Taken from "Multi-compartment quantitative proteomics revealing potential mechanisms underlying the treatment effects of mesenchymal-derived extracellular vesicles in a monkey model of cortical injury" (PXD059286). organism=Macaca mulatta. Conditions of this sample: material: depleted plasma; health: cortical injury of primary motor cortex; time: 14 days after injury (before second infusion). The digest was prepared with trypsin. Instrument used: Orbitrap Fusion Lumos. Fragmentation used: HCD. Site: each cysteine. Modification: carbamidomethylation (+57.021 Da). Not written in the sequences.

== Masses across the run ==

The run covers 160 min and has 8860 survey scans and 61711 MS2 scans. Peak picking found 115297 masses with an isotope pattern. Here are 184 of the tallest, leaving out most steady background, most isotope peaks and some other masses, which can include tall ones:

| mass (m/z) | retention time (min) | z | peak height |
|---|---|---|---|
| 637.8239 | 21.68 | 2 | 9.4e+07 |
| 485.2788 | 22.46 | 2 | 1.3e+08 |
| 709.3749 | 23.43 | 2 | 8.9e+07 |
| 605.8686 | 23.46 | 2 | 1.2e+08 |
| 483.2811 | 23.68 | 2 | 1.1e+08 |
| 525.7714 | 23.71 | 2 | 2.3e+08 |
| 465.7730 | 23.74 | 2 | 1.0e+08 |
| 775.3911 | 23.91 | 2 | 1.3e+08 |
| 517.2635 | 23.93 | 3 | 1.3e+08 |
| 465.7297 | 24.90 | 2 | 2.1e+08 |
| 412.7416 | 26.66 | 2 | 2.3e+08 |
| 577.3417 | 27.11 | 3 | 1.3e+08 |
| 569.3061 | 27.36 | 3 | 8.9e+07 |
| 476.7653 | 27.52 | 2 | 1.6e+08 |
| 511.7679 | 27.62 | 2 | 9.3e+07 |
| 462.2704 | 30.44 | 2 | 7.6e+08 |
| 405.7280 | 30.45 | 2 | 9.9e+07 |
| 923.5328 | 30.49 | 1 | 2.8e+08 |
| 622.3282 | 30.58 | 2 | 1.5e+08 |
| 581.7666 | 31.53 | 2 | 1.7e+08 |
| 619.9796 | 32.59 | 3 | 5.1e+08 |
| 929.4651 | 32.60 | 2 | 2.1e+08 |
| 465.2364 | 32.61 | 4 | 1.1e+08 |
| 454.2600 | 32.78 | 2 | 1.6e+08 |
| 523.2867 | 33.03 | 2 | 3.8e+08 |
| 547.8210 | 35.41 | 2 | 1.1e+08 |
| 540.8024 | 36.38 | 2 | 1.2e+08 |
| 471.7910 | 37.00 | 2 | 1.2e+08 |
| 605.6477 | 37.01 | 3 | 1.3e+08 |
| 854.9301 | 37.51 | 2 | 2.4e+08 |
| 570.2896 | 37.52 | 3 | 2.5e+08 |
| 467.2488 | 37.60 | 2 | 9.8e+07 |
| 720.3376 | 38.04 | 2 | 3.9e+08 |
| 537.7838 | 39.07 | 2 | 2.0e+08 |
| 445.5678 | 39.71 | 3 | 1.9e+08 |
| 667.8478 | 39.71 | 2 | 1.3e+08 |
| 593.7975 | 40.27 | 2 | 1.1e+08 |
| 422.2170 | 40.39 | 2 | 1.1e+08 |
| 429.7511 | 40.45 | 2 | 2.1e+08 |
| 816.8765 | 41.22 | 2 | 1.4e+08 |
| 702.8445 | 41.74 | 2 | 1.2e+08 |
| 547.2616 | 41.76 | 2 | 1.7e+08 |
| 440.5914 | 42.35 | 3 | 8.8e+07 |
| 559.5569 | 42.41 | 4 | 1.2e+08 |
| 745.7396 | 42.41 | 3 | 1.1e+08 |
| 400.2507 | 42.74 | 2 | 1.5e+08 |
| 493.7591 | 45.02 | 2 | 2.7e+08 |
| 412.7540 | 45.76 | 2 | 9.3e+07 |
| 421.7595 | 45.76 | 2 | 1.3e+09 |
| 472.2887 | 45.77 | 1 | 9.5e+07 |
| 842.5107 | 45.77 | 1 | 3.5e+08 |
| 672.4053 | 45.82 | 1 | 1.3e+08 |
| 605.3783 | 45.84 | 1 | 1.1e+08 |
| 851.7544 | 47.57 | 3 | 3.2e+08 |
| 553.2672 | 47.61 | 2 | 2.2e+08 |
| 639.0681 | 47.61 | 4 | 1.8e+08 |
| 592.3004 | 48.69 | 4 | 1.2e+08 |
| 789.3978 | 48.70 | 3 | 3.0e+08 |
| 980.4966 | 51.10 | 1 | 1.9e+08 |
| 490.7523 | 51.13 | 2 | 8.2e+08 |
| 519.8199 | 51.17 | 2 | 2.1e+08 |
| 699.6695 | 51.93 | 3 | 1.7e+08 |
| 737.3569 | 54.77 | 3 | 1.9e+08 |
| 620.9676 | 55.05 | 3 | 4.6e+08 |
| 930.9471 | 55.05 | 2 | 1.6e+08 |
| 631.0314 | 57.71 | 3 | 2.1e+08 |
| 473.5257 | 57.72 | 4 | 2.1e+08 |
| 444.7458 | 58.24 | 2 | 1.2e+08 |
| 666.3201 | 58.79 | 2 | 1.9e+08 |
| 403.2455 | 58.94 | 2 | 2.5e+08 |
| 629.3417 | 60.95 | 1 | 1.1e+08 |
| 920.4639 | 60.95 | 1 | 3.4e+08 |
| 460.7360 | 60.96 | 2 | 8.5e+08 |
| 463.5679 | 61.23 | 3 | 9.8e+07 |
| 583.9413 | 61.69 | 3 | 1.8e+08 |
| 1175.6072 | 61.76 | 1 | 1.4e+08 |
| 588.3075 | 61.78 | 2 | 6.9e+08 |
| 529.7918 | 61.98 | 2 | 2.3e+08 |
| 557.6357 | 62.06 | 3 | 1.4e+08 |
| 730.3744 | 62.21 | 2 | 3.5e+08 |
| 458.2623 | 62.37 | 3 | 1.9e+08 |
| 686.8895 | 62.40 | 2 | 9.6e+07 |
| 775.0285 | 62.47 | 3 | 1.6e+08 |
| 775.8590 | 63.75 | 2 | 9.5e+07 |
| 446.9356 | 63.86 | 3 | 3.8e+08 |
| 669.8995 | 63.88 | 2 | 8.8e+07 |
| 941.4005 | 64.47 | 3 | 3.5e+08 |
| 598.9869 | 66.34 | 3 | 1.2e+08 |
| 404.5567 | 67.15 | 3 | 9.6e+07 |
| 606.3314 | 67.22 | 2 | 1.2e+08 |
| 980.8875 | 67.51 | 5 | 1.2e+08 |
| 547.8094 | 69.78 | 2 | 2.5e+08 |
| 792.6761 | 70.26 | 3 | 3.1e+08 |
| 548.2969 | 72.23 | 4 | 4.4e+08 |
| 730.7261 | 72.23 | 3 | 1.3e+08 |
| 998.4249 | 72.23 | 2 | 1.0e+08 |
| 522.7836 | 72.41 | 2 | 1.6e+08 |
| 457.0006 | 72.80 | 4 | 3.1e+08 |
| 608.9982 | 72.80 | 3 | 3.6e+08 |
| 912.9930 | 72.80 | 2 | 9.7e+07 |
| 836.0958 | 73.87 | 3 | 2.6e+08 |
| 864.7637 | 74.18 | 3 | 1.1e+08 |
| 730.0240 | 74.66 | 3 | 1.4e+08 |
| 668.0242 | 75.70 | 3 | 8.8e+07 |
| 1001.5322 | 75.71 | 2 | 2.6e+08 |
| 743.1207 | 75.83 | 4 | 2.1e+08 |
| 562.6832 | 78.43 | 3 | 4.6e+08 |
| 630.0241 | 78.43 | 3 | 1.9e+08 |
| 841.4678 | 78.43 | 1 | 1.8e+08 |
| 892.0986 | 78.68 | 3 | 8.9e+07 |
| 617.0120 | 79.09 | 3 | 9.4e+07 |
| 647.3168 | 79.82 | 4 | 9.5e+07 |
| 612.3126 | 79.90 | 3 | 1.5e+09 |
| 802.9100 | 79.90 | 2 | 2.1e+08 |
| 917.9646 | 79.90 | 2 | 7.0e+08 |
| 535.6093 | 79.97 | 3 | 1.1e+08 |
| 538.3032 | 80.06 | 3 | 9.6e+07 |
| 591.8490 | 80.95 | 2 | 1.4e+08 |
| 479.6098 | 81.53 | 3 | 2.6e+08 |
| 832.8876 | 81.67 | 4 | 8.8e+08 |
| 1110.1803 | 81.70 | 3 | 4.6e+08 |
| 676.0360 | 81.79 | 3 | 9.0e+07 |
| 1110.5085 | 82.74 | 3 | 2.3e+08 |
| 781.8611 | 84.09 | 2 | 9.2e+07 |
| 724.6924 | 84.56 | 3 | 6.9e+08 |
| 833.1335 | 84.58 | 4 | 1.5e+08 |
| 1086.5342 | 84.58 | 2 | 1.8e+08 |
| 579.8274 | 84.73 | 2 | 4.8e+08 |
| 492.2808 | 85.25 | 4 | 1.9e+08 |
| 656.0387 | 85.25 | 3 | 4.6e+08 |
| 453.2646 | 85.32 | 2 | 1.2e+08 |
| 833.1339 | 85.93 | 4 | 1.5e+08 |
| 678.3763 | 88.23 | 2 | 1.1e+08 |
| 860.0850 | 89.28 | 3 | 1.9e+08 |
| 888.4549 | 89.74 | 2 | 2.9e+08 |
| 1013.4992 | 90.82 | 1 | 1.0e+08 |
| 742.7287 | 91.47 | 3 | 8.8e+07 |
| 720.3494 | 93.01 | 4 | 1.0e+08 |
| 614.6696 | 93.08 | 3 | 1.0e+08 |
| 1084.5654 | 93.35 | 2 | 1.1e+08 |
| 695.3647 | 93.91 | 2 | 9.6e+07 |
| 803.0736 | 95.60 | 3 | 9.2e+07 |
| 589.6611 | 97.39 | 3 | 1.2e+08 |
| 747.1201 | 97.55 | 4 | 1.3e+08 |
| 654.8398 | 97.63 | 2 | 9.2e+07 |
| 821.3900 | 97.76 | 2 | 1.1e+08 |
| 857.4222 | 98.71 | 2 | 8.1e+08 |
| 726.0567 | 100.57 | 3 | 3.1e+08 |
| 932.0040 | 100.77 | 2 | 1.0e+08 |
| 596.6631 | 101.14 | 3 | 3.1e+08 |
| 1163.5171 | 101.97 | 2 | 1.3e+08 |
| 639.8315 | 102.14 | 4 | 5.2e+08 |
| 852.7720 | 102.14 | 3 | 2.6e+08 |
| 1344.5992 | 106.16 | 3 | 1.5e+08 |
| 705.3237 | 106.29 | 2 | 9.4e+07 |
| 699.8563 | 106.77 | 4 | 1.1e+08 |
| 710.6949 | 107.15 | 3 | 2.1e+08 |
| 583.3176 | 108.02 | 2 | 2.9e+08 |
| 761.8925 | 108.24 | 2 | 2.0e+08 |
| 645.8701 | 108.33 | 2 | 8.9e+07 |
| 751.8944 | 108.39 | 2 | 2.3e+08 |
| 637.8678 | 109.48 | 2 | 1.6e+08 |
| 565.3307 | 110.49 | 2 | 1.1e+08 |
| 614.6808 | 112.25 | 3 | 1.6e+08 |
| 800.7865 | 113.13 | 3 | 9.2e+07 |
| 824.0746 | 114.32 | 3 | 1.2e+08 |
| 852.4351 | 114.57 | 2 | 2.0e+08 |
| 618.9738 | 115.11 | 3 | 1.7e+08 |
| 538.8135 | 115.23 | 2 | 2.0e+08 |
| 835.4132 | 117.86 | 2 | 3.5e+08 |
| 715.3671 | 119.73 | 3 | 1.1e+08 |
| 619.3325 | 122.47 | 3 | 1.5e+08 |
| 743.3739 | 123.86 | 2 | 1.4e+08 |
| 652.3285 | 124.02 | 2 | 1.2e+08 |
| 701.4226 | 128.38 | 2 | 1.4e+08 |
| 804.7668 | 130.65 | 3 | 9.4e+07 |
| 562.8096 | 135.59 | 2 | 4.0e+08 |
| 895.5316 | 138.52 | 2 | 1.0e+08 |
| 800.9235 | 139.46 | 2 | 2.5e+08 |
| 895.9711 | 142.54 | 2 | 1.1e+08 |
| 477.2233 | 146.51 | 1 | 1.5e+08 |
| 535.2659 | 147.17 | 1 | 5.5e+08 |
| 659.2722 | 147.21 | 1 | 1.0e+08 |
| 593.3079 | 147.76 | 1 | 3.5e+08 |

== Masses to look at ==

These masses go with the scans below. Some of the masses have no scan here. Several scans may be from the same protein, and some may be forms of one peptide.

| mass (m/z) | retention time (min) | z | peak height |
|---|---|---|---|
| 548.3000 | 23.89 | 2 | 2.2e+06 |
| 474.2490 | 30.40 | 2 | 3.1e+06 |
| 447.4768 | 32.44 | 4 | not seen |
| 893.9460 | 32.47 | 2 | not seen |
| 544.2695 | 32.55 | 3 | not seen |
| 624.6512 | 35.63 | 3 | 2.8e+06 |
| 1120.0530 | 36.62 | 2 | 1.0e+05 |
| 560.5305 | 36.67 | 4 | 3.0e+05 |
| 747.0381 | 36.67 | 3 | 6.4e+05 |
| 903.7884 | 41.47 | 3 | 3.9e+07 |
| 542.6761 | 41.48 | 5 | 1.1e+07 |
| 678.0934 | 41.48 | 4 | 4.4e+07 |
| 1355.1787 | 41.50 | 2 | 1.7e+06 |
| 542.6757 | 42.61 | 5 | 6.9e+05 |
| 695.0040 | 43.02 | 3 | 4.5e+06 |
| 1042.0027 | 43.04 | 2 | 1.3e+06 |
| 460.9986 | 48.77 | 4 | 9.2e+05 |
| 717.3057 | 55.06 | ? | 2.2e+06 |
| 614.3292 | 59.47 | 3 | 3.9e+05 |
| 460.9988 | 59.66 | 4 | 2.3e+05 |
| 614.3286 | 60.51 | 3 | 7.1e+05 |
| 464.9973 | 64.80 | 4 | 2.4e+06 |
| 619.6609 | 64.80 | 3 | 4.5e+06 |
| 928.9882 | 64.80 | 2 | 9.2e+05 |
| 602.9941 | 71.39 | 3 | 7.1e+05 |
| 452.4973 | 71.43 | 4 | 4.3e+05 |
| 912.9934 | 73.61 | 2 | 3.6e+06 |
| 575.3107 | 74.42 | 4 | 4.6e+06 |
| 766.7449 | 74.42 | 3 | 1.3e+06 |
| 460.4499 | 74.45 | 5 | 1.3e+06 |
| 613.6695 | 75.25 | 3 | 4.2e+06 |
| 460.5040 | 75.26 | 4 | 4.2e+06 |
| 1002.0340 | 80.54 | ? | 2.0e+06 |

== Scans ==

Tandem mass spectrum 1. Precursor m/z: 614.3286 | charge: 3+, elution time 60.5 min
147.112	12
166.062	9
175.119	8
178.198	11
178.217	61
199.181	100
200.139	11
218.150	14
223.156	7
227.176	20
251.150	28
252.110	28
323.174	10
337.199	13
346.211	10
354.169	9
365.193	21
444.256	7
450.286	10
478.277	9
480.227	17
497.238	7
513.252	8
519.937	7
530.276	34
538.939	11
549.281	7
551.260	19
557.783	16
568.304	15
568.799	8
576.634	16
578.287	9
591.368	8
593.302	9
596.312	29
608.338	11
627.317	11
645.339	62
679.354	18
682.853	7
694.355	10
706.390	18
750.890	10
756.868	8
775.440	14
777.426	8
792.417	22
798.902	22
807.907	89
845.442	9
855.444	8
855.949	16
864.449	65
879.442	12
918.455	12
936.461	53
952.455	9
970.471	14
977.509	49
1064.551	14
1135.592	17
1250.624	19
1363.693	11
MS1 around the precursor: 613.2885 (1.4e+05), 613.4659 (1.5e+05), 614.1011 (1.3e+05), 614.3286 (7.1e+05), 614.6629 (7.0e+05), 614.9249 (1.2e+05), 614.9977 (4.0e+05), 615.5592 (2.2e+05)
Hits:
1. ILGGHLDAKGSFPW(+15.99)QAK, 65%
2. ILGGHLDAKGSFP(+15.99)WQAK, 10%
These differ only in where the modification sits.
Fragment annotation (top candidate): 147.112 y1; 218.150 y2; 346.211 y3; 645.339 y5; 323.174 y5^2; 792.417 y6; 879.442 y7; 936.461 y8; 1064.551 y9; 1135.592 y10; 568.304 y10^2; 1250.624 y11; 1363.693 y12; 750.890 y13^2; 519.937 y14^3; 807.907 y15^2; 538.939 y15^3; 864.449 y16^2; 576.634 y16^3; 227.176 b2; 478.277 b5; 591.368 b6; 706.390 b7; 777.426 b8; 200.139 y2-H2O; 530.276 y4-H2O; 918.455 y8-H2O; 798.902 y15-H2O^2; 855.444 y16-H2O^2; 855.949 y16-NH3^2; 444.256 b9-H2O^2; 199.181 a2; 450.286 a5; 223.156 int HL-CO; 251.150 int HL; 252.110 int GGH; 365.193 int LGGH

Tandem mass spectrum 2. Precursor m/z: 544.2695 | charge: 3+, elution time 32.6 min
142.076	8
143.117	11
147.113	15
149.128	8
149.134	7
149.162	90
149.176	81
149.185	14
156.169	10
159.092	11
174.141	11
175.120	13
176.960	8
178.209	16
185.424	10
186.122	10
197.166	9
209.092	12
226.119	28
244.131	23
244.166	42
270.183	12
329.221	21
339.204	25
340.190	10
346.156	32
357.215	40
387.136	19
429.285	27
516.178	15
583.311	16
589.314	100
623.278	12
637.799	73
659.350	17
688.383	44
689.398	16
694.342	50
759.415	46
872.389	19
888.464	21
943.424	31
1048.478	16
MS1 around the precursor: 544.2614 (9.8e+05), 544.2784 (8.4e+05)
Hits:
1. DKLPECEAVCGKPK, 99%
Fragment annotation: 147.113 y1; 244.166 y2; 429.285 y4; 589.314 y5; 688.383 y6; 759.415 y7; 888.464 y8; 637.799 y11^2; 694.342 y12^2; 244.131 b2; 357.215 b3; 583.311 b5; 872.389 b7; 943.424 b8; 226.119 b2-H2O; 339.204 b3-H2O; 340.190 b3-NH3; 329.221 a3; 346.156 int CGK; 387.136 int PEC; 516.178 int PECE

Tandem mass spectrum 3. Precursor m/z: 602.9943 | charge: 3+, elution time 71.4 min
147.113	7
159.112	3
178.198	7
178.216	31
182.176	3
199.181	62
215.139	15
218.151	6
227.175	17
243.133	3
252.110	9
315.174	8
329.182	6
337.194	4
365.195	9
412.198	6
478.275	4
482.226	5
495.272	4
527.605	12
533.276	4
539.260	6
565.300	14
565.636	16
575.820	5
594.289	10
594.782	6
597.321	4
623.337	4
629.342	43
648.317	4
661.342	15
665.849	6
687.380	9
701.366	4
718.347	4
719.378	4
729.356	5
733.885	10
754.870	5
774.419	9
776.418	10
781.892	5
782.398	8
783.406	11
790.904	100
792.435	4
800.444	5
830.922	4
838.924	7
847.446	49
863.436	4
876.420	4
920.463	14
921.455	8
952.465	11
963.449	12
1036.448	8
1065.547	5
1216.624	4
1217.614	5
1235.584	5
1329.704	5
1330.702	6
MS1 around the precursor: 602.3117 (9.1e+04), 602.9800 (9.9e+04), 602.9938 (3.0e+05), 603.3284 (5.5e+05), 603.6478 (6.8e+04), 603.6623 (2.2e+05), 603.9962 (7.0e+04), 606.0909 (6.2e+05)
Hits:
1. ILGGHLD(-18.01)AKGSFPWQAK, 85%
Fragment annotation: 147.113 y1; 218.151 y2; 629.342 y5; 315.174 y5^2; 776.418 y6; 863.436 y7; 920.463 y8; 1216.624 y11; 1329.704 y12; 733.885 y13^2; 790.904 y15^2; 527.605 y15^3; 847.446 y16^2; 565.300 y16^3; 227.175 b2; 478.275 b5; 830.922 b16^2; 329.182 y3-NH3; 781.892 y15-H2O^2; 782.398 y15-NH3^2; 838.924 y16-NH3^2; 199.181 a2; 597.321 precursor-NH3^3; 252.110 int GGH; 365.195 int LGGH; 412.198 int PWQ; 565.636 y16^3 13C; 1330.702 y12 13C

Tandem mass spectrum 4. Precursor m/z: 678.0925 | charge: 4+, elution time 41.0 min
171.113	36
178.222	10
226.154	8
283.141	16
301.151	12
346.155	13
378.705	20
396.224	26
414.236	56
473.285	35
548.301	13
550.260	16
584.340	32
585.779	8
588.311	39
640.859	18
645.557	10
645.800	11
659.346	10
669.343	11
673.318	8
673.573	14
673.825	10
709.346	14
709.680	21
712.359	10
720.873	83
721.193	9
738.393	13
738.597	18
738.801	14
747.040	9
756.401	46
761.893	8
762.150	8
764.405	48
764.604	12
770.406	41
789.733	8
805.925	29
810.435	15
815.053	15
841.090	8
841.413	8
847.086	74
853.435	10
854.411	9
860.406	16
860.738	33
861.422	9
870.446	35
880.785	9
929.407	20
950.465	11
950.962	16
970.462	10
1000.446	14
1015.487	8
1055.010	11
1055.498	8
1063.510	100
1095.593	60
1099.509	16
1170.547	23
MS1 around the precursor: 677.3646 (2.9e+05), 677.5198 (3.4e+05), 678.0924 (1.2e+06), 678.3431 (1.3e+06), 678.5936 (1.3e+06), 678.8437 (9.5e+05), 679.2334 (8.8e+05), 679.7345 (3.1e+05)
Hits:
1. AVGDKLPECEAVCGKPKNPADAVQR, 99%
Fragment annotation: 473.285 y4; 588.311 y5; 659.346 y6; 756.401 y7; 378.705 y7^2; 870.446 y8; 1095.593 y10; 548.301 y10^2; 640.859 y12^2; 720.873 y13^2; 770.406 y14^2; 805.925 y15^2; 950.465 y17^2; 1063.510 y19^2; 709.346 y19^3; 747.040 y20^3; 789.733 y21^3; 847.086 y23^3; 171.113 b2; 584.340 b6; 810.435 b8; 970.462 b9; 1099.509 b10; 550.260 b10^2; 1170.547 b11; 585.779 b11^2; 738.393 y7-H2O; 712.359 y13-NH3^2; 761.893 y14-NH3^2; 1055.010 y19-NH3^2; 226.154 int KP; 283.141 int NPA; 301.151 int GDK; 346.155 int CGK; 414.236 int GDKL; 709.680 y19^3 13C; 950.962 y17^2 13C

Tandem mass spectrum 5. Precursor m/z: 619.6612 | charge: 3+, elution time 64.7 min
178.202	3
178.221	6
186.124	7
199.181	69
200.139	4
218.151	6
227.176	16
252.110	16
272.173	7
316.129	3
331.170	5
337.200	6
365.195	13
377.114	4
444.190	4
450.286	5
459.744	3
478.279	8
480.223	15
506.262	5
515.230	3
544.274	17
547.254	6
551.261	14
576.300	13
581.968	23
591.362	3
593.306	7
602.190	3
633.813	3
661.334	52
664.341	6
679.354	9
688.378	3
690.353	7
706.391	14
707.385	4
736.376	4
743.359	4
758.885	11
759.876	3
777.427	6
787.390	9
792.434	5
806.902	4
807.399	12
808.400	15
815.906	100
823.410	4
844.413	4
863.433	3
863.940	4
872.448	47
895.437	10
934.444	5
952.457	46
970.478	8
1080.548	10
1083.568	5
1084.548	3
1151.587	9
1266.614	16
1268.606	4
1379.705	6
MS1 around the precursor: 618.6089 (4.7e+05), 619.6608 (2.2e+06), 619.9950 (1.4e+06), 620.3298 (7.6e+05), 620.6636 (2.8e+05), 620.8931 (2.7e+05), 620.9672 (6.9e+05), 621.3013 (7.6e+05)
Compared with scan 3, this peptide measures about 50.00 Da heavier. Recurring here: that scan's b2, b5 and y2. Moved by the same mass, divided by the ion's charge: that scan's y11 to 1266.614, y12 to 1379.705, y13^2 to 758.885, y15^2 to 815.906, y15^3 to 544.274.
Hits:
1. ILGGHLDAKGSFPW(+31.99)QAK, 85%
Fragment annotation: 218.151 y2; 661.334 y5; 331.170 y5^2; 808.400 y6; 895.437 y7; 952.457 y8; 1080.548 y9; 1151.587 y10; 576.300 y10^2; 1266.614 y11; 633.813 y11^2; 1379.705 y12; 690.353 y12^2; 758.885 y13^2; 787.390 y14^2; 815.906 y15^2; 544.274 y15^3; 872.448 y16^2; 581.968 y16^3; 227.176 b2; 478.279 b5; 591.362 b6; 706.391 b7; 777.427 b8; 200.139 y2-H2O; 547.254 y4-NH3; 934.444 y8-H2O; 806.902 y15-H2O^2; 807.399 y15-NH3^2; 863.433 y16-H2O^2; 863.940 y16-NH3^2; 688.378 b7-H2O; 199.181 a2; 450.286 a5; 186.124 int KG; 252.110 int GGH; 316.129 int PW(+31.99); 365.195 int LGGH; 444.190 int PW(+31.99)Q; 515.230 int PW(+31.99)QA

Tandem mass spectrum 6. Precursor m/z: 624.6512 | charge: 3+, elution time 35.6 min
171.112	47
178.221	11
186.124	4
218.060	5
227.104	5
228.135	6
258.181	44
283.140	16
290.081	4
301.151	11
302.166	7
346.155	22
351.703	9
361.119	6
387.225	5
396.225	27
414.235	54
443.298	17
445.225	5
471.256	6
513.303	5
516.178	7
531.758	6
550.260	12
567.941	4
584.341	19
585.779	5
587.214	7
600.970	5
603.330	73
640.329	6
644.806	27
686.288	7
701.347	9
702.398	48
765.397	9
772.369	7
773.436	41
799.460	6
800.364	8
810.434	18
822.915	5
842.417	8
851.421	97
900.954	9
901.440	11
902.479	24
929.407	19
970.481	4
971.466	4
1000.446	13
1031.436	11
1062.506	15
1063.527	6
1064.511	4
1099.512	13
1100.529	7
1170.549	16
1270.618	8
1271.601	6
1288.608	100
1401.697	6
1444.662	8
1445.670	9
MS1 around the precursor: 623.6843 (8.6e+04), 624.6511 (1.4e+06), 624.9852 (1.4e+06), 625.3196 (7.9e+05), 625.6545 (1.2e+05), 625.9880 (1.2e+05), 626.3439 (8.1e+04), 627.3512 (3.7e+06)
Against scan 4, this peptide measures about 837.41 Da lighter. Recurring here: scan 4's b2, b6, b8, b10, b10^2, b11 and b11^2. Shifted by that mass, divided by the ion's charge: that scan's y10 to 258.181 (y2 here), y13^2 to 302.166 (y5^2 here), y14^2 to 351.703 (y6^2 here), y15^2 to 387.225 (y7^2 here), y17^2 to 531.758 (y9^2 here).
Hits:
1. AVGDKLPECEAVCGKPK(+14.02), 65%
2. AVGDKLPECEAVCGK(+14.02)PK, 15%
These differ only in where the modification sits.
Fragment annotation (top candidate): 258.181 y2; 443.298 y4; 603.330 y5; 302.166 y5^2; 702.398 y6; 351.703 y6^2; 773.436 y7; 387.225 y7^2; 902.479 y8; 1062.506 y9; 531.758 y9^2; 1288.608 y11; 644.806 y11^2; 1401.697 y12; 701.347 y12^2; 765.397 y13^2; 822.915 y14^2; 851.421 y15^2; 900.954 y16^2; 600.970 y16^3; 171.112 b2; 228.135 b3; 471.256 b5; 584.341 b6; 810.434 b8; 1099.512 b10; 550.260 b10^2; 1170.549 b11; 585.779 b11^2; 842.417 y15-H2O^2; 186.124 int GK; 218.060 int CG; 227.104 int PE; 290.081 int EC; 301.151 int GDK; 346.155 int CGK; 361.119 int CEA; 414.235 int GDKL; 445.225 int VCGK; 516.178 int PECE; 587.214 int PECEA; 686.288 int PECEAV

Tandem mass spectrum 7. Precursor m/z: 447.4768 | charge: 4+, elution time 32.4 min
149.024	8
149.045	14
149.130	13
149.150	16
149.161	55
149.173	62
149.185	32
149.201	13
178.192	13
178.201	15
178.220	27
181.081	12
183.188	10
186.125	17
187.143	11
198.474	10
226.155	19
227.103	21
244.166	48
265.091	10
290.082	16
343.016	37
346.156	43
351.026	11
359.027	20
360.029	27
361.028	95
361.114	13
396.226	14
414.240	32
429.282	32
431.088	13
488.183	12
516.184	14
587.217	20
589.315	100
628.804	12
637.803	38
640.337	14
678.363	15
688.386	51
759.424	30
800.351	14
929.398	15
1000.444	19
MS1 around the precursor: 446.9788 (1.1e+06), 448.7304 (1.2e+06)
Against scan 2, this peptide measures about 156.09 Da heavier. The peaks in common include that scan's y2, y4, y5, y6, y7 and y11^2.
Hits:
1. VGDKLPECEAVCGKPK, 90%
Fragment annotation: 244.166 y2; 429.282 y4; 589.315 y5; 688.386 y6; 759.424 y7; 637.803 y11^2; 226.155 y2-H2O; 628.804 y11-H2O^2; 346.156 int CGK; 414.240 int GDKL; 587.217 int PECEA

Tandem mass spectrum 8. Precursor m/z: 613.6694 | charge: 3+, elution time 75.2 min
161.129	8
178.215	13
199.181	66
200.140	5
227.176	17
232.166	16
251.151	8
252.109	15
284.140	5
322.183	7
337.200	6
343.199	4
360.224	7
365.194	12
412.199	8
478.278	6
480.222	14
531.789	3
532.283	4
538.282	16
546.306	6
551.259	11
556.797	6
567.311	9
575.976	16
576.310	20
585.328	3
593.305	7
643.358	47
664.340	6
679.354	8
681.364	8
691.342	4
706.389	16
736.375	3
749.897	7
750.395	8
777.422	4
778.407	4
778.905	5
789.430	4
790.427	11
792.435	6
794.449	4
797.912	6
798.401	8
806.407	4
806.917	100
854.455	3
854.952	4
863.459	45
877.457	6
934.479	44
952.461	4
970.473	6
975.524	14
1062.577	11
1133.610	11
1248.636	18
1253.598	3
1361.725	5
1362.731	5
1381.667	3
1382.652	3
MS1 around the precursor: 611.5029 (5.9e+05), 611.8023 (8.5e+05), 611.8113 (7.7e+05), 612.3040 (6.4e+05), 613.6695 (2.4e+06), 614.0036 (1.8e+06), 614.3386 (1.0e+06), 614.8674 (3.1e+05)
Hits: none found

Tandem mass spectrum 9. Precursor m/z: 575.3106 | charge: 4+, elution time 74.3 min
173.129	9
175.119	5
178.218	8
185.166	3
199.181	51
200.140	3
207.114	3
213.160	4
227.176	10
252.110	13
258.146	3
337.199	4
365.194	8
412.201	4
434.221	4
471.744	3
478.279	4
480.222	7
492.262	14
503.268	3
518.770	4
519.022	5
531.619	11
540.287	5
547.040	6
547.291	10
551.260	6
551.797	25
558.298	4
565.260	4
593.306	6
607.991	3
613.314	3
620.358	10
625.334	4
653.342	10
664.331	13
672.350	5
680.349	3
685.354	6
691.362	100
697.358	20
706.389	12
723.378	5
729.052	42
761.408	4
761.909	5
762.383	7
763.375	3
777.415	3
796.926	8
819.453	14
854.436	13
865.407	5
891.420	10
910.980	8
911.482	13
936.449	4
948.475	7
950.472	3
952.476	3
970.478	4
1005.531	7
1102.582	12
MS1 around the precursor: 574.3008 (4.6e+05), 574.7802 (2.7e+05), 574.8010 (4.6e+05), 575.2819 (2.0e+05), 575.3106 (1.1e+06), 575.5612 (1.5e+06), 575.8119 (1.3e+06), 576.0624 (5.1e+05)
Against scan 5, this peptide measures about 441.25 Da heavier. The peaks in common include that scan's b2, b5 and b7. Moved by the same mass, divided by the ion's charge: that scan's y5 to 1102.582 (y9 here), y5^2 to 551.797 (y9^2 here), y10^2 to 796.926 (y14^2 here), y11^2 to 854.436 (y15^2 here), y12^2 to 910.980 (y16^2 here).
Hits:
1. ILGGHLDAKGSFPWQAKMVSR, 99%
Fragment annotation: 175.119 y1; 492.262 y4; 620.358 y5; 819.453 y7; 1005.531 y8; 503.268 y8^2; 1102.582 y9; 551.797 y9^2; 625.334 y10^2; 697.358 y12^2; 761.408 y13^2; 796.926 y14^2; 531.619 y14^3; 854.436 y15^2; 910.980 y16^2; 653.342 y17^3; 672.350 y18^3; 691.362 y19^3; 518.770 y19^4; 729.052 y20^3; 547.040 y20^4; 227.176 b2; 478.279 b5; 706.389 b7; 337.199 y6-H2O^2; 199.181 a2; 200.140 int AK; 252.110 int GGH; 365.194 int LGGH; 412.201 int PWQ; 519.022 y19^4 13C; 547.291 y20^4 13C; 761.909 y13^2 13C; 911.482 y16^2 13C

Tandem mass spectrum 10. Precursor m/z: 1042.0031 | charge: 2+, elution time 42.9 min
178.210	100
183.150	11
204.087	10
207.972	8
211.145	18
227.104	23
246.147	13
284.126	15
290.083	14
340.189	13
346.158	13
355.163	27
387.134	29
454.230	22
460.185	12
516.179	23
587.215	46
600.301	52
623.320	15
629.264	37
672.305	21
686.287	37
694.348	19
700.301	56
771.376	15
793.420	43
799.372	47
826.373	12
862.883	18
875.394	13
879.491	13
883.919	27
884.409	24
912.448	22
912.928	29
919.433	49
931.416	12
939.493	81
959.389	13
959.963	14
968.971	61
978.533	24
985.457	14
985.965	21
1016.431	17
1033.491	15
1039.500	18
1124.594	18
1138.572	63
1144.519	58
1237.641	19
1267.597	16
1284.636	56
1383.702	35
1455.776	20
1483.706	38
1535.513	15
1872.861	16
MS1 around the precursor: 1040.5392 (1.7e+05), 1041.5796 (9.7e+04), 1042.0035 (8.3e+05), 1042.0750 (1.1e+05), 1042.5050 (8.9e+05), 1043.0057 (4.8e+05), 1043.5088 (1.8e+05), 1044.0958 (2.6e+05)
Hits:
1. LPECEAVCGKPKNPADAVQ, 99%
Fragment annotation: 246.147 y2; 600.301 y6; 939.493 y9; 1124.594 y11; 1284.636 y12; 1383.702 y13; 1872.861 y17; 985.457 y18^2; 211.145 b2; 340.189 b3; 629.264 b5; 700.301 b6; 799.372 b7; 959.389 b8; 1016.431 b9; 1144.519 b10; 1483.706 b13; 883.919 b16^2; 919.433 b17^2; 968.971 b18^2; 1267.597 y12-NH3; 875.394 b16-NH3^2; 959.963 b18-H2O^2; 183.150 a2; 672.305 a6; 771.376 a7; 1033.491 precursor-NH3^2; 227.104 int PE; 284.126 int PAD; 290.083 int EC; 346.158 int CGK; 355.163 int PADA; 387.134 int PEC; 454.230 int PADAV; 460.185 int CEAV; 516.179 int PECE; 587.215 int PECEA; 623.320 int PKNPAD; 686.287 int PECEAV; 985.965 y18^2 13C

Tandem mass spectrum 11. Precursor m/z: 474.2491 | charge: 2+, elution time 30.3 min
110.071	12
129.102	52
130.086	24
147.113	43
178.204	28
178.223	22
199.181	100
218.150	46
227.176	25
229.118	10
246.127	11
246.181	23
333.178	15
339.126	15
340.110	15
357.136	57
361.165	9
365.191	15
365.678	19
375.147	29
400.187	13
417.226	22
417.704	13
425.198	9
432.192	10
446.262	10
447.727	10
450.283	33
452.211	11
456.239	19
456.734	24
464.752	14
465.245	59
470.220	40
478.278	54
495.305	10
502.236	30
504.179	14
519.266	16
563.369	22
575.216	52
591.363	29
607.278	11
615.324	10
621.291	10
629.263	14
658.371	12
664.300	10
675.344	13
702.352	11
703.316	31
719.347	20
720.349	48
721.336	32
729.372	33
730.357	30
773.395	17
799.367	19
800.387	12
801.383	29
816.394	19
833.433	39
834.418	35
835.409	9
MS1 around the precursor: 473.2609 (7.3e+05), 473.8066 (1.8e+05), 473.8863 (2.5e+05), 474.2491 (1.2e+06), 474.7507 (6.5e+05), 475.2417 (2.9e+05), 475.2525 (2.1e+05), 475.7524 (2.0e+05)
Compared with scan 3, this peptide measures about 859.48 Da lighter. Recurring here: that scan's b2, b5, y1 and y2. Moved by the same mass, divided by the ion's charge: that scan's y12 to 470.220 (y4 here), y15^2 to 361.165 (y7^2 here), y16^2 to 417.704 (y8^2 here).
Hits:
1. ILGGHLDAK plus an aluminium ion in place of three protons (+23.958 Da), site not determined, 90%
Fragment annotation: 147.113 y1; 218.150 y2; 357.136 y3; 470.220 y4; 607.278 y5; 664.300 y6; 361.165 y7^2; 417.704 y8^2; 227.176 b2; 478.278 b5; 591.363 b6; 365.678 b7^2; 801.383 b8; 129.102 y1-H2O; 130.086 y1-NH3; 339.126 y3-H2O; 340.110 y3-NH3; 452.211 y4-H2O; 703.316 y7-H2O; 816.394 y8-H2O; 199.181 a2; 450.283 a5; 563.369 a6; 773.395 a8; 465.245 precursor-H2O^2; 365.191 int LGGH; 110.071 H immonium

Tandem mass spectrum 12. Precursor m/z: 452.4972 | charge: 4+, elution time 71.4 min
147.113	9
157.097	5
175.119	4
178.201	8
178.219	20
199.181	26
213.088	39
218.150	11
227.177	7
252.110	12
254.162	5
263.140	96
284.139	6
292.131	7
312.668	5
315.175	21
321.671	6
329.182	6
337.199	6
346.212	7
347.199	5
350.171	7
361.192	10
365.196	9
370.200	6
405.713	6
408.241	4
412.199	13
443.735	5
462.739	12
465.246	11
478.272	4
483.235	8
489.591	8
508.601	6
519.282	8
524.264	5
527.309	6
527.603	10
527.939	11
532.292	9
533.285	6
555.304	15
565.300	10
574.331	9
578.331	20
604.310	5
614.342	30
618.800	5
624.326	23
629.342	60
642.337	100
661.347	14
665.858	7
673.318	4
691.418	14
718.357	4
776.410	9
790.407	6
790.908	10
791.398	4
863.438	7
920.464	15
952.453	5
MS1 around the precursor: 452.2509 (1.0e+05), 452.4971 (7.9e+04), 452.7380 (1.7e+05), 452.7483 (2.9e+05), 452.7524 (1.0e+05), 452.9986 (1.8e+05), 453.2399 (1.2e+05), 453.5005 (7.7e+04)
The same neutral mass as scan 3, at another charge and at about the same time. Shared peaks include scan 3's y5, y5^2, y6, y7, y8, y15^2, y15^3 and y16^3.
Hits:
1. ILGGHLD(-18.01)AKGSFPWQAK, 80%
Fragment annotation: 147.113 y1; 218.150 y2; 346.212 y3; 532.292 y4; 629.342 y5; 315.175 y5^2; 776.410 y6; 863.438 y7; 920.464 y8; 489.591 y13^3; 508.601 y14^3; 790.908 y15^2; 527.603 y15^3; 565.300 y16^3; 227.177 b2; 478.272 b5; 329.182 y3-NH3; 199.181 a2; 252.110 int GGH; 292.131 int GSF; 365.196 int LGGH; 412.199 int PWQ; 483.235 int PWQA; 527.939 y15^3 13C

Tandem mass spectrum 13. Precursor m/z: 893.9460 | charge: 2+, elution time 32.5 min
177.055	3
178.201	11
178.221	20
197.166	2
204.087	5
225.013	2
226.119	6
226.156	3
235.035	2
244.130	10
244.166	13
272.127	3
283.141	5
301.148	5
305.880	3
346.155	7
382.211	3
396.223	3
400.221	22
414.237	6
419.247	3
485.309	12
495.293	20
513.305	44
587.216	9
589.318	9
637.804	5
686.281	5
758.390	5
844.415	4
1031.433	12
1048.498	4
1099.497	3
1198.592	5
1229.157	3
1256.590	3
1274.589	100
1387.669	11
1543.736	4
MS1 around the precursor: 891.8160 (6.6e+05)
Same neutral mass as scan 7, in a different charge state and at about the same time. Recurring here: that scan's y2, y5 and y11^2.
Hits:
1. VGDKLPECEAVCGKPK, 99%
Fragment annotation: 244.166 y2; 589.318 y5; 1048.498 y9; 1274.589 y11; 637.804 y11^2; 1387.669 y12; 758.390 y13^2; 844.415 y15^2; 272.127 b3; 400.221 b4; 513.305 b5; 1099.497 b10; 1198.592 b11; 1543.736 b14; 226.156 y2-H2O; 1256.590 y11-H2O; 382.211 b4-H2O; 495.293 b5-H2O; 244.130 a3; 485.309 a5; 346.155 int CGK; 414.237 int GDKL; 587.216 int PECEA; 686.281 int PECEAV

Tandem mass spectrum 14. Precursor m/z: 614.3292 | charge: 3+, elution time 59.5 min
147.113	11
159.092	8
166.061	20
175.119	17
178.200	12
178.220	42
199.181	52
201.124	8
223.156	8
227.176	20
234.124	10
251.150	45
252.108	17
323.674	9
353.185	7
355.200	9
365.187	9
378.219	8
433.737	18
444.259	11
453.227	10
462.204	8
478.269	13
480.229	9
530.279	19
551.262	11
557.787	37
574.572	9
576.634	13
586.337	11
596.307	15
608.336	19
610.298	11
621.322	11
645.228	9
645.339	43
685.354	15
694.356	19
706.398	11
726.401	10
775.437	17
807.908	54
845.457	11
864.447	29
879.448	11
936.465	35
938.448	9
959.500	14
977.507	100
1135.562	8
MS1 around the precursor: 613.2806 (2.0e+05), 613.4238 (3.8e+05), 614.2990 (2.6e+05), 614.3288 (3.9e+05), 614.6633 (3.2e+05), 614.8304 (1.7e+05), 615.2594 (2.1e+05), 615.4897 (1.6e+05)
Against scan 5, this peptide measures about 16.00 Da lighter. Shared peaks include scan 5's b2, b5 and b7. Moved by the same mass, divided by the ion's charge: scan 5's y5 to 645.339, y7 to 879.448, y8 to 936.465, y15^2 to 807.908, y16^2 to 864.447.
Hits:
1. ILGGHLDAKGSFPW(+15.99)QAK, 65%
2. ILGGHLDAKGSFP(+15.99)WQAK, 10%
These differ only in where the modification sits.
Fragment annotation (top candidate): 147.113 y1; 645.339 y5; 879.448 y7; 936.465 y8; 807.908 y15^2; 864.447 y16^2; 576.634 y16^3; 227.176 b2; 478.269 b5; 706.398 b7; 201.124 y2-NH3; 444.259 b9-H2O^2; 199.181 a2; 608.336 precursor-H2O^3; 252.108 int GGH; 159.092 W immonium

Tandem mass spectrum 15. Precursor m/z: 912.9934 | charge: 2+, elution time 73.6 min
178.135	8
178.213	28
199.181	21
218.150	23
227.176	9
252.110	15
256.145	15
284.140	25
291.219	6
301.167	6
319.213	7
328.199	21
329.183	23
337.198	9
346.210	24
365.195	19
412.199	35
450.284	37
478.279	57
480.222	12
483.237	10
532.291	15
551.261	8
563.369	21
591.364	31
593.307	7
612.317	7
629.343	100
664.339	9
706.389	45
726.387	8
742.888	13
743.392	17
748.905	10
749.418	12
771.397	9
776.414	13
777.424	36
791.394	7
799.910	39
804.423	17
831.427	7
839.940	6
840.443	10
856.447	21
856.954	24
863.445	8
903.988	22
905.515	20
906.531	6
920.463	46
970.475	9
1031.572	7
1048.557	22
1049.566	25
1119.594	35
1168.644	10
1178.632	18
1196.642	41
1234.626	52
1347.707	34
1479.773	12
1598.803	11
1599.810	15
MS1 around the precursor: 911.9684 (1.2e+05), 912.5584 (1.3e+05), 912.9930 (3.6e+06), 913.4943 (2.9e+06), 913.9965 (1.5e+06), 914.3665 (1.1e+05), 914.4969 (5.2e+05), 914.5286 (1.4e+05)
Relative to scan 3, the neutral mass is about 18.01 Da heavier. Shared peaks include that scan's b2, b5, y2, y5, y6, y7 and y8. Moved by the same mass, divided by the ion's charge: scan 3's b16^2 to 839.940, y11 to 1234.626, y12 to 1347.707, y13^2 to 742.888, y15^2 to 799.910.
Hits:
1. ILGGHLDAKGSFPWQAK, 99%
Fragment annotation: 218.150 y2; 346.210 y3; 532.291 y4; 629.343 y5; 776.414 y6; 863.445 y7; 920.463 y8; 1048.557 y9; 1119.594 y10; 1234.626 y11; 1347.707 y12; 742.888 y13^2; 771.397 y14^2; 1598.803 y15; 799.910 y15^2; 856.447 y16^2; 227.176 b2; 478.279 b5; 591.364 b6; 706.389 b7; 777.424 b8; 905.515 b9; 1049.566 b11; 1196.642 b12; 1479.773 b14; 804.423 b15^2; 839.940 b16^2; 328.199 y3-H2O; 329.183 y3-NH3; 612.317 y5-NH3; 791.394 y15-NH3^2; 1031.572 b11-H2O; 1178.632 b12-H2O; 831.427 b16-NH3^2; 199.181 a2; 450.284 a5; 563.369 a6; 1168.644 a12; 903.988 precursor-H2O^2; 252.110 int GGH; 256.145 int PW-CO; 284.140 int PW; 365.195 int LGGH; 412.199 int PWQ; 483.237 int PWQA; 743.392 y13^2 13C; 840.443 b16^2 13C; 856.954 y16^2 13C; 1599.810 y15 13C

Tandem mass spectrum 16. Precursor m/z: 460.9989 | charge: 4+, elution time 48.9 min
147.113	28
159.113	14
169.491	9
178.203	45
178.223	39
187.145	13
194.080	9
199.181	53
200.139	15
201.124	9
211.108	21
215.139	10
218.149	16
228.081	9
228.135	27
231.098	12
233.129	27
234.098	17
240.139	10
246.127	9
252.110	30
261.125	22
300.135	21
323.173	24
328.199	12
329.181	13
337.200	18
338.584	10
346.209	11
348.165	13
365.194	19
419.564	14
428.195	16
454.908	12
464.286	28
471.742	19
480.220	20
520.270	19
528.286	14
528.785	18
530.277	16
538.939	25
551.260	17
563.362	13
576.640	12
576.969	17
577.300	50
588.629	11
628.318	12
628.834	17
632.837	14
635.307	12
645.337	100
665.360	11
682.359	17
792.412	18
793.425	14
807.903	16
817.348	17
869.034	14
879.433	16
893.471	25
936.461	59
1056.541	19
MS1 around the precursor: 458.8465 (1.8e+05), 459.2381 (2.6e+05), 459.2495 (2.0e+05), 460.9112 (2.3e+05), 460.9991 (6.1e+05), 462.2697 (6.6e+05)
Against scan 15, the neutral mass is about 15.99 Da heavier. The peaks in common include scan 15's y2 and y3. Shifted by that mass, divided by the ion's charge: that scan's y5 to 645.337, y6 to 792.412, y7 to 879.433, y8 to 936.461, y15^2 to 807.903.
Hits:
1. ILGGHLDAKGSFPW(+15.99)QAK, 65%
2. ILGGHLDAKGSFP(+15.99)WQAK, 10%
These differ only in where the modification sits.
Fragment annotation (top candidate): 147.113 y1; 218.149 y2; 346.209 y3; 645.337 y5; 323.173 y5^2; 792.412 y6; 879.433 y7; 936.461 y8; 682.359 y12^2; 807.903 y15^2; 538.939 y15^3; 576.640 y16^3; 200.139 y2-H2O; 201.124 y2-NH3; 328.199 y3-H2O; 329.181 y3-NH3; 530.277 y4-H2O; 628.318 y5-NH3; 199.181 a2; 228.135 int LGG; 252.110 int GGH; 365.194 int LGGH; 428.195 int PW(+15.99)Q; 576.969 y16^3 13C

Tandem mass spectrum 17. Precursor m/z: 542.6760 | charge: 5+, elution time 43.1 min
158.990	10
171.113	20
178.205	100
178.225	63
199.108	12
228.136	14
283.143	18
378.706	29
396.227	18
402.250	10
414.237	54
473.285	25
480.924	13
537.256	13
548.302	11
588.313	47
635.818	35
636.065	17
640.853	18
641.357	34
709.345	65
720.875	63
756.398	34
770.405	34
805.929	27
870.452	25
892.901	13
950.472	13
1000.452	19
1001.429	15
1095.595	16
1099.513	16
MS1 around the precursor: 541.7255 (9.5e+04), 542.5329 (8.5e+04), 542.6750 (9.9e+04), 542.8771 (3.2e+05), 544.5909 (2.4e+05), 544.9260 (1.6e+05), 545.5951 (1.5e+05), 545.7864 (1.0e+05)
The same neutral mass as scan 4, at another charge, but 2 min later. The peaks in common include that scan's y10, y10^2, y12^2, y13^2, y14^2, y15^2, y17^2 and y19^3.
Hits:
1. AVGDKLPECEAVCGKPKNPADAVQR, 99%
Fragment annotation: 402.250 y3; 473.285 y4; 588.313 y5; 756.398 y7; 378.706 y7^2; 870.452 y8; 1095.595 y10; 548.302 y10^2; 640.853 y12^2; 720.875 y13^2; 480.924 y13^3; 770.405 y14^2; 805.929 y15^2; 950.472 y17^2; 709.345 y19^3; 171.113 b2; 228.136 b3; 1099.513 b10; 283.143 int NPA; 414.237 int GDKL

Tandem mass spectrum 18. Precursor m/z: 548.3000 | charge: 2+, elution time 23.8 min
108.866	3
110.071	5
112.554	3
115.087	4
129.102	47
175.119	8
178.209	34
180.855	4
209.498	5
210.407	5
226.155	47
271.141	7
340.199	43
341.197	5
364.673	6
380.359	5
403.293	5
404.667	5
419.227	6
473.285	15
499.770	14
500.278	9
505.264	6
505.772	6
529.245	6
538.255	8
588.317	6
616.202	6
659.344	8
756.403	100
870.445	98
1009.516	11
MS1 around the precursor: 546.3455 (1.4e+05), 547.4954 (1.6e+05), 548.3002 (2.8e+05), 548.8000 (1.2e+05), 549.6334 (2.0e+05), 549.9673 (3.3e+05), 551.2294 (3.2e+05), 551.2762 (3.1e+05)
Relative to scan 4, the neutral mass is about 1613.76 Da lighter. Shared peaks include scan 4's y4, y5, y6, y7 and y8.
Hits:
1. PKNPADAVQR, 99%
Fragment annotation: 175.119 y1; 473.285 y4; 588.317 y5; 659.344 y6; 756.403 y7; 870.445 y8; 499.770 y9^2; 226.155 b2; 340.199 b3

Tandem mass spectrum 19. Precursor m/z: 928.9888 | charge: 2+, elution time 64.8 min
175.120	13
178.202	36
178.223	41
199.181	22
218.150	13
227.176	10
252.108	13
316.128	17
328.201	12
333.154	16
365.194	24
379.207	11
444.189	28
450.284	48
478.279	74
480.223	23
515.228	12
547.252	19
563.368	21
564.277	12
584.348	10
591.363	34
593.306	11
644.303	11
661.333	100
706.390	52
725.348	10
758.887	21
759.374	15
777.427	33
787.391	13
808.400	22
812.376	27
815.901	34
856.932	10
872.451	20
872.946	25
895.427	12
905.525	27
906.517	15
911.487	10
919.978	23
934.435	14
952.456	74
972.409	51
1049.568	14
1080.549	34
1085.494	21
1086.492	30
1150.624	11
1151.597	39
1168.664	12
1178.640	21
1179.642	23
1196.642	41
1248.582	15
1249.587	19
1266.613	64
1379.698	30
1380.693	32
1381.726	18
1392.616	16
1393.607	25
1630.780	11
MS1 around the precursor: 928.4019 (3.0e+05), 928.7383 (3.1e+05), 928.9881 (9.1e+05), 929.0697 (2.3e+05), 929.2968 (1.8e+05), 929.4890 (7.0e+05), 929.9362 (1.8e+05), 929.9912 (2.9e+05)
Same neutral mass as scan 5, in a different charge state and at about the same time. The peaks in common include scan 5's y9, y10, y11, y12, y13^2, y14^2, y15^2 and y16^2.
Hits:
1. ILGGHLDAKGSFPW(+31.99)QAK, 90%
Fragment annotation: 218.150 y2; 564.277 y4; 661.333 y5; 808.400 y6; 895.427 y7; 952.456 y8; 1080.549 y9; 1151.597 y10; 1266.613 y11; 1379.698 y12; 758.887 y13^2; 787.391 y14^2; 815.901 y15^2; 872.451 y16^2; 227.176 b2; 478.279 b5; 591.363 b6; 706.390 b7; 777.427 b8; 905.525 b9; 1049.568 b11; 1196.642 b12; 328.201 y3-H2O; 547.252 y4-NH3; 644.303 y5-NH3; 934.435 y8-H2O; 1249.587 y11-NH3; 1178.640 b12-H2O; 199.181 a2; 450.284 a5; 563.368 a6; 919.978 precursor-H2O^2; 252.108 int GGH; 316.128 int PW(+31.99); 365.194 int LGGH; 444.189 int PW(+31.99)Q; 515.228 int PW(+31.99)QA; 872.946 y16^2 13C; 1179.642 b12-H2O 13C; 1380.693 y12 13C

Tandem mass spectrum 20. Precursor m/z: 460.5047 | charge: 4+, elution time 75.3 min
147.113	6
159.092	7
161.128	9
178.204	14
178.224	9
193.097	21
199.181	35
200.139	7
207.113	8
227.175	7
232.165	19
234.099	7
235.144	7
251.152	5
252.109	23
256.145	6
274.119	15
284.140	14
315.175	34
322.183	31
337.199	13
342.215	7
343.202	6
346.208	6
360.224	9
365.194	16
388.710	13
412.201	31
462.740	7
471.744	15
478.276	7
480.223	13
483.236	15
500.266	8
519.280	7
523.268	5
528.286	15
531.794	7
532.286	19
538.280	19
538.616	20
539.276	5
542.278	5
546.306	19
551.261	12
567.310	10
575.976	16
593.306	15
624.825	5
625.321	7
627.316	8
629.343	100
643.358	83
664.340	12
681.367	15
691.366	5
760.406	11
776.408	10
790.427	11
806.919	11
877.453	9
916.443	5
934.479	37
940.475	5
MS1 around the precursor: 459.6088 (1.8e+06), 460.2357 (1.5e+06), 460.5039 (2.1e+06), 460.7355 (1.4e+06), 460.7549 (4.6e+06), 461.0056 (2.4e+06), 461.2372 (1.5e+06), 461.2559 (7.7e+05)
Hits: unassigned

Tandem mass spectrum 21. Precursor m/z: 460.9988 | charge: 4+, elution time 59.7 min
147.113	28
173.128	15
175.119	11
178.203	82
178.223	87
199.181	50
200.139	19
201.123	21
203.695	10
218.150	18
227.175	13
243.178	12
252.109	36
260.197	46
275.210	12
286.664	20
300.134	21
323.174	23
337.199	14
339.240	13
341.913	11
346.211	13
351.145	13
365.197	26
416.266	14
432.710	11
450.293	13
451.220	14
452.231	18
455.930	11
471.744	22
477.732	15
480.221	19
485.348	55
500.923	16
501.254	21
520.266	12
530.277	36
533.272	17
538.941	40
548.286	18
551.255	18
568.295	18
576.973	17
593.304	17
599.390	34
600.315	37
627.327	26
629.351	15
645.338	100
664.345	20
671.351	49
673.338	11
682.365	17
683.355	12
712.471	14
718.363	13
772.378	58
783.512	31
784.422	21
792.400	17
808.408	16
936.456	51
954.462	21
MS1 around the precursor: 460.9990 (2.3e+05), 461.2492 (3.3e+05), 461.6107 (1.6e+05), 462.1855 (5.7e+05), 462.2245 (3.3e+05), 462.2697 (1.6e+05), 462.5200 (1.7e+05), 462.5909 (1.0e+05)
Relative to scan 15, the neutral mass is about 15.99 Da heavier. Shared peaks include scan 15's b2, y2 and y3. Shifted by that mass: that scan's y4 to 548.286, y5 to 645.338, y6 to 792.400, y8 to 936.456.
Hits:
1. ILGGHLDAKGSFPW(+15.99)QAK, 75%
Fragment annotation: 147.113 y1; 218.150 y2; 346.211 y3; 548.286 y4; 645.338 y5; 323.174 y5^2; 792.400 y6; 936.456 y8; 568.295 y10^2; 682.365 y12^2; 500.923 y13^3; 538.941 y15^3; 227.175 b2; 200.139 y2-H2O; 201.123 y2-NH3; 673.338 y12-H2O^2; 199.181 a2; 252.109 int GGH; 501.254 y13^3 13C

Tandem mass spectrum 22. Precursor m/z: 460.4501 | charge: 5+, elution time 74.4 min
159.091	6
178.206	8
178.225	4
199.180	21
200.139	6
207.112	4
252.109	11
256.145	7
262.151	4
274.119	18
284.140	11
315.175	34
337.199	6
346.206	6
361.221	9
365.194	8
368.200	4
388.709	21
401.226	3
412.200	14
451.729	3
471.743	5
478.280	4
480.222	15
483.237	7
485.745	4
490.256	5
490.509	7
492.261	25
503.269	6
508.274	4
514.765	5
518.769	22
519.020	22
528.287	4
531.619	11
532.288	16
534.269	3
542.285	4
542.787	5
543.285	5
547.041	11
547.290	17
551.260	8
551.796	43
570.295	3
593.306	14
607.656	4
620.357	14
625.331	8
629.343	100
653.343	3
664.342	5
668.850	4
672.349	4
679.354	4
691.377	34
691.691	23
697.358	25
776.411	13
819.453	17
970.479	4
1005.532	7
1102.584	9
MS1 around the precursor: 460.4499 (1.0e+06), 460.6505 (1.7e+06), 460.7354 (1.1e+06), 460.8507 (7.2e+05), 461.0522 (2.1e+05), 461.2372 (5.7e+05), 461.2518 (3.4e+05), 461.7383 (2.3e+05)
Same neutral mass as scan 9, at another charge and at about the same time. Shared peaks include that scan's y8^2, y9, y9^2, y10^2, y12^2, y14^3, y17^3 and y18^3.
Hits:
1. ILGGHLDAKGSFPWQAKMVSR, 99%
Fragment annotation: 262.151 y2; 361.221 y3; 492.261 y4; 620.357 y5; 819.453 y7; 1005.532 y8; 503.269 y8^2; 1102.584 y9; 551.796 y9^2; 368.200 y9^3; 625.331 y10^2; 668.850 y11^2; 697.358 y12^2; 531.619 y14^3; 607.656 y16^3; 653.343 y17^3; 672.349 y18^3; 478.280 b5; 337.199 y6-H2O^2; 401.226 y7-H2O^2; 542.787 y9-H2O^2; 543.285 y9-NH3^2; 199.180 a2; 252.109 int GGH; 365.194 int LGGH; 412.200 int PWQ; 483.237 int PWQA; 159.091 W immonium

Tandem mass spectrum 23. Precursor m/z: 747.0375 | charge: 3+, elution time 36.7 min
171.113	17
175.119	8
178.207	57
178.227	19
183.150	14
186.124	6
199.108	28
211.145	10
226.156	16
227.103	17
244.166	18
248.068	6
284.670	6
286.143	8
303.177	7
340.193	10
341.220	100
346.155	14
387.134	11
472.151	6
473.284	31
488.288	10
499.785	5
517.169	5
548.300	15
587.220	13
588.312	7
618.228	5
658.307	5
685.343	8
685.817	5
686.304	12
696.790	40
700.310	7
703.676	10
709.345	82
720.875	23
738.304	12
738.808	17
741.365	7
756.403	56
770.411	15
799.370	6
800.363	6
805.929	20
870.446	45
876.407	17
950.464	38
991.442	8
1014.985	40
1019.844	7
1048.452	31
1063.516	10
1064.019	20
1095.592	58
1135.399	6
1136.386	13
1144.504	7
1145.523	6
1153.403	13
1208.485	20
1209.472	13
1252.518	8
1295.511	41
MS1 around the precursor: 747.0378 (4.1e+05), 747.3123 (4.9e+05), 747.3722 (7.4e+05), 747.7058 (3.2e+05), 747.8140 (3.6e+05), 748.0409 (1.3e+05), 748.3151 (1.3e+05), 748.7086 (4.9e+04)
Relative to scan 10, this peptide measures about 156.10 Da heavier. Recurring here: scan 10's b2 and b7. Shifted by that mass, divided by the ion's charge: scan 10's y6 to 756.403 (y7 here), y9 to 1095.592 (y10 here), y18^2 to 1063.516 (y19^2 here).
Hits:
1. LPECEAVCGKPKNPADAVQR, 99%
Fragment annotation: 175.119 y1; 303.177 y2; 473.284 y4; 588.312 y5; 756.403 y7; 870.446 y8; 1095.592 y10; 548.300 y10^2; 720.875 y13^2; 770.411 y14^2; 805.929 y15^2; 950.464 y17^2; 1014.985 y18^2; 1063.516 y19^2; 709.345 y19^3; 211.145 b2; 799.370 b7; 685.343 b12^2; 286.143 y5-NH3^2; 183.150 a2; 741.365 precursor-NH3^3; 346.155 int CGK; 387.134 int PEC; 1064.019 y19^2 13C
Likely also present: TPSCGDNCNFPPK, charge 2, m/z 747.31; its peaks: 199.108 b2; 244.166 y2; 341.220 y3; 488.288 y4; 876.407 y7; 1048.452 y9; 1153.403 b10; 1208.485 y10; 1295.511 y11

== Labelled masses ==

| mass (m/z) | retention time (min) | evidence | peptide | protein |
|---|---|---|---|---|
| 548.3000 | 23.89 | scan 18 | PKNPADAVQR | Haptoglobin (H9Z8D4) |
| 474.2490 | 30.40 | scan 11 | ILGGHLDAK with an aluminium ion in place of three protons (+23.958 Da); the site is not settled | Haptoglobin (H9Z8D4) |
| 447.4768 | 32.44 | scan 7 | VGDKLPECEAVCGKPK | Haptoglobin (H9Z8D4) |
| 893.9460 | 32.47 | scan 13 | VGDKLPECEAVCGKPK | Haptoglobin (H9Z8D4) |
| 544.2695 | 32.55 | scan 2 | DKLPECEAVCGKPK | Haptoglobin (H9Z8D4) |
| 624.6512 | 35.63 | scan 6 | AVGDKLPECEAVCGKPK(+14.02) (uncertain) | Haptoglobin (H9Z8D4), if the peptide is right |
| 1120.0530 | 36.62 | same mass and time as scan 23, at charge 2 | LPECEAVCGKPKNPADAVQR | Haptoglobin (H9Z8D4) |
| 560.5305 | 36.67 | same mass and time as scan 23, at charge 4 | LPECEAVCGKPKNPADAVQR | Haptoglobin (H9Z8D4) |
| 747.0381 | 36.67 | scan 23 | LPECEAVCGKPKNPADAVQR | Haptoglobin (H9Z8D4) |
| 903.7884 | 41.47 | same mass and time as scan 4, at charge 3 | AVGDKLPECEAVCGKPKNPADAVQR | Haptoglobin (H9Z8D4) |
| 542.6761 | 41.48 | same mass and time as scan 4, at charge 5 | AVGDKLPECEAVCGKPKNPADAVQR | Haptoglobin (H9Z8D4) |
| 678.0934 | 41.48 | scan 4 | AVGDKLPECEAVCGKPKNPADAVQR | Haptoglobin (H9Z8D4) |
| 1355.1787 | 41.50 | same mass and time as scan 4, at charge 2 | AVGDKLPECEAVCGKPKNPADAVQR | Haptoglobin (H9Z8D4) |
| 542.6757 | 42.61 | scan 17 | AVGDKLPECEAVCGKPKNPADAVQR | Haptoglobin (H9Z8D4) |
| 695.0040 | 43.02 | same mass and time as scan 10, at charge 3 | LPECEAVCGKPKNPADAVQ | Haptoglobin (H9Z8D4) |
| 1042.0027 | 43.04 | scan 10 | LPECEAVCGKPKNPADAVQ | Haptoglobin (H9Z8D4) |
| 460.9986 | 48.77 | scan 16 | ILGGHLDAKGSFPW(+15.99)QAK (uncertain) | Haptoglobin (H9Z8D4), if the peptide is right |
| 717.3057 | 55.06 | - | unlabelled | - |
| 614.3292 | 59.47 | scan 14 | ILGGHLDAKGSFPW(+15.99)QAK (uncertain) | Haptoglobin (H9Z8D4), if the peptide is right |
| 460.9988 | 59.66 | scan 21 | ILGGHLDAKGSFPW(+15.99)QAK (uncertain) | Haptoglobin (H9Z8D4), if the peptide is right |
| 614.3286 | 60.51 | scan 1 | ILGGHLDAKGSFPW(+15.99)QAK (uncertain) | Haptoglobin (H9Z8D4), if the peptide is right |
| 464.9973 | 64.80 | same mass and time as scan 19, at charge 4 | ILGGHLDAKGSFPW(+31.99)QAK | Haptoglobin (H9Z8D4) |
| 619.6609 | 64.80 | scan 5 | ILGGHLDAKGSFPW(+31.99)QAK | Haptoglobin (H9Z8D4) |
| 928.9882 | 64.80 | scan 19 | ILGGHLDAKGSFPW(+31.99)QAK | Haptoglobin (H9Z8D4) |
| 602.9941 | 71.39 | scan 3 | ILGGHLD(-18.01)AKGSFPWQAK | Haptoglobin (H9Z8D4) |
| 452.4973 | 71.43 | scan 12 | ILGGHLD(-18.01)AKGSFPWQAK (uncertain) | Haptoglobin (H9Z8D4), if the peptide is right |
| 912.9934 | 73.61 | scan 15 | ILGGHLDAKGSFPWQAK | Haptoglobin (H9Z8D4) |
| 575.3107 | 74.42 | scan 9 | ILGGHLDAKGSFPWQAKMVSR | Haptoglobin (H9Z8D4) |
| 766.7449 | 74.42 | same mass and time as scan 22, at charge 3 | ILGGHLDAKGSFPWQAKMVSR | Haptoglobin (H9Z8D4) |
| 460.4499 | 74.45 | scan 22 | ILGGHLDAKGSFPWQAKMVSR | Haptoglobin (H9Z8D4) |
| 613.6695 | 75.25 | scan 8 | unlabelled | - |
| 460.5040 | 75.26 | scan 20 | unlabelled | - |
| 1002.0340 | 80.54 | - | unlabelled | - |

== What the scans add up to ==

- Scans 2, 3, 4, 5, 7, 9, 10, 11, 13, 15, 17, 18, 19, 22 and 23: 9 peptides of Haptoglobin (HP, H9Z8D4). These scans cover residues 78-123 of its 347 residues. Scans 1, 6, 12, 14, 16 and 21 may belong here too.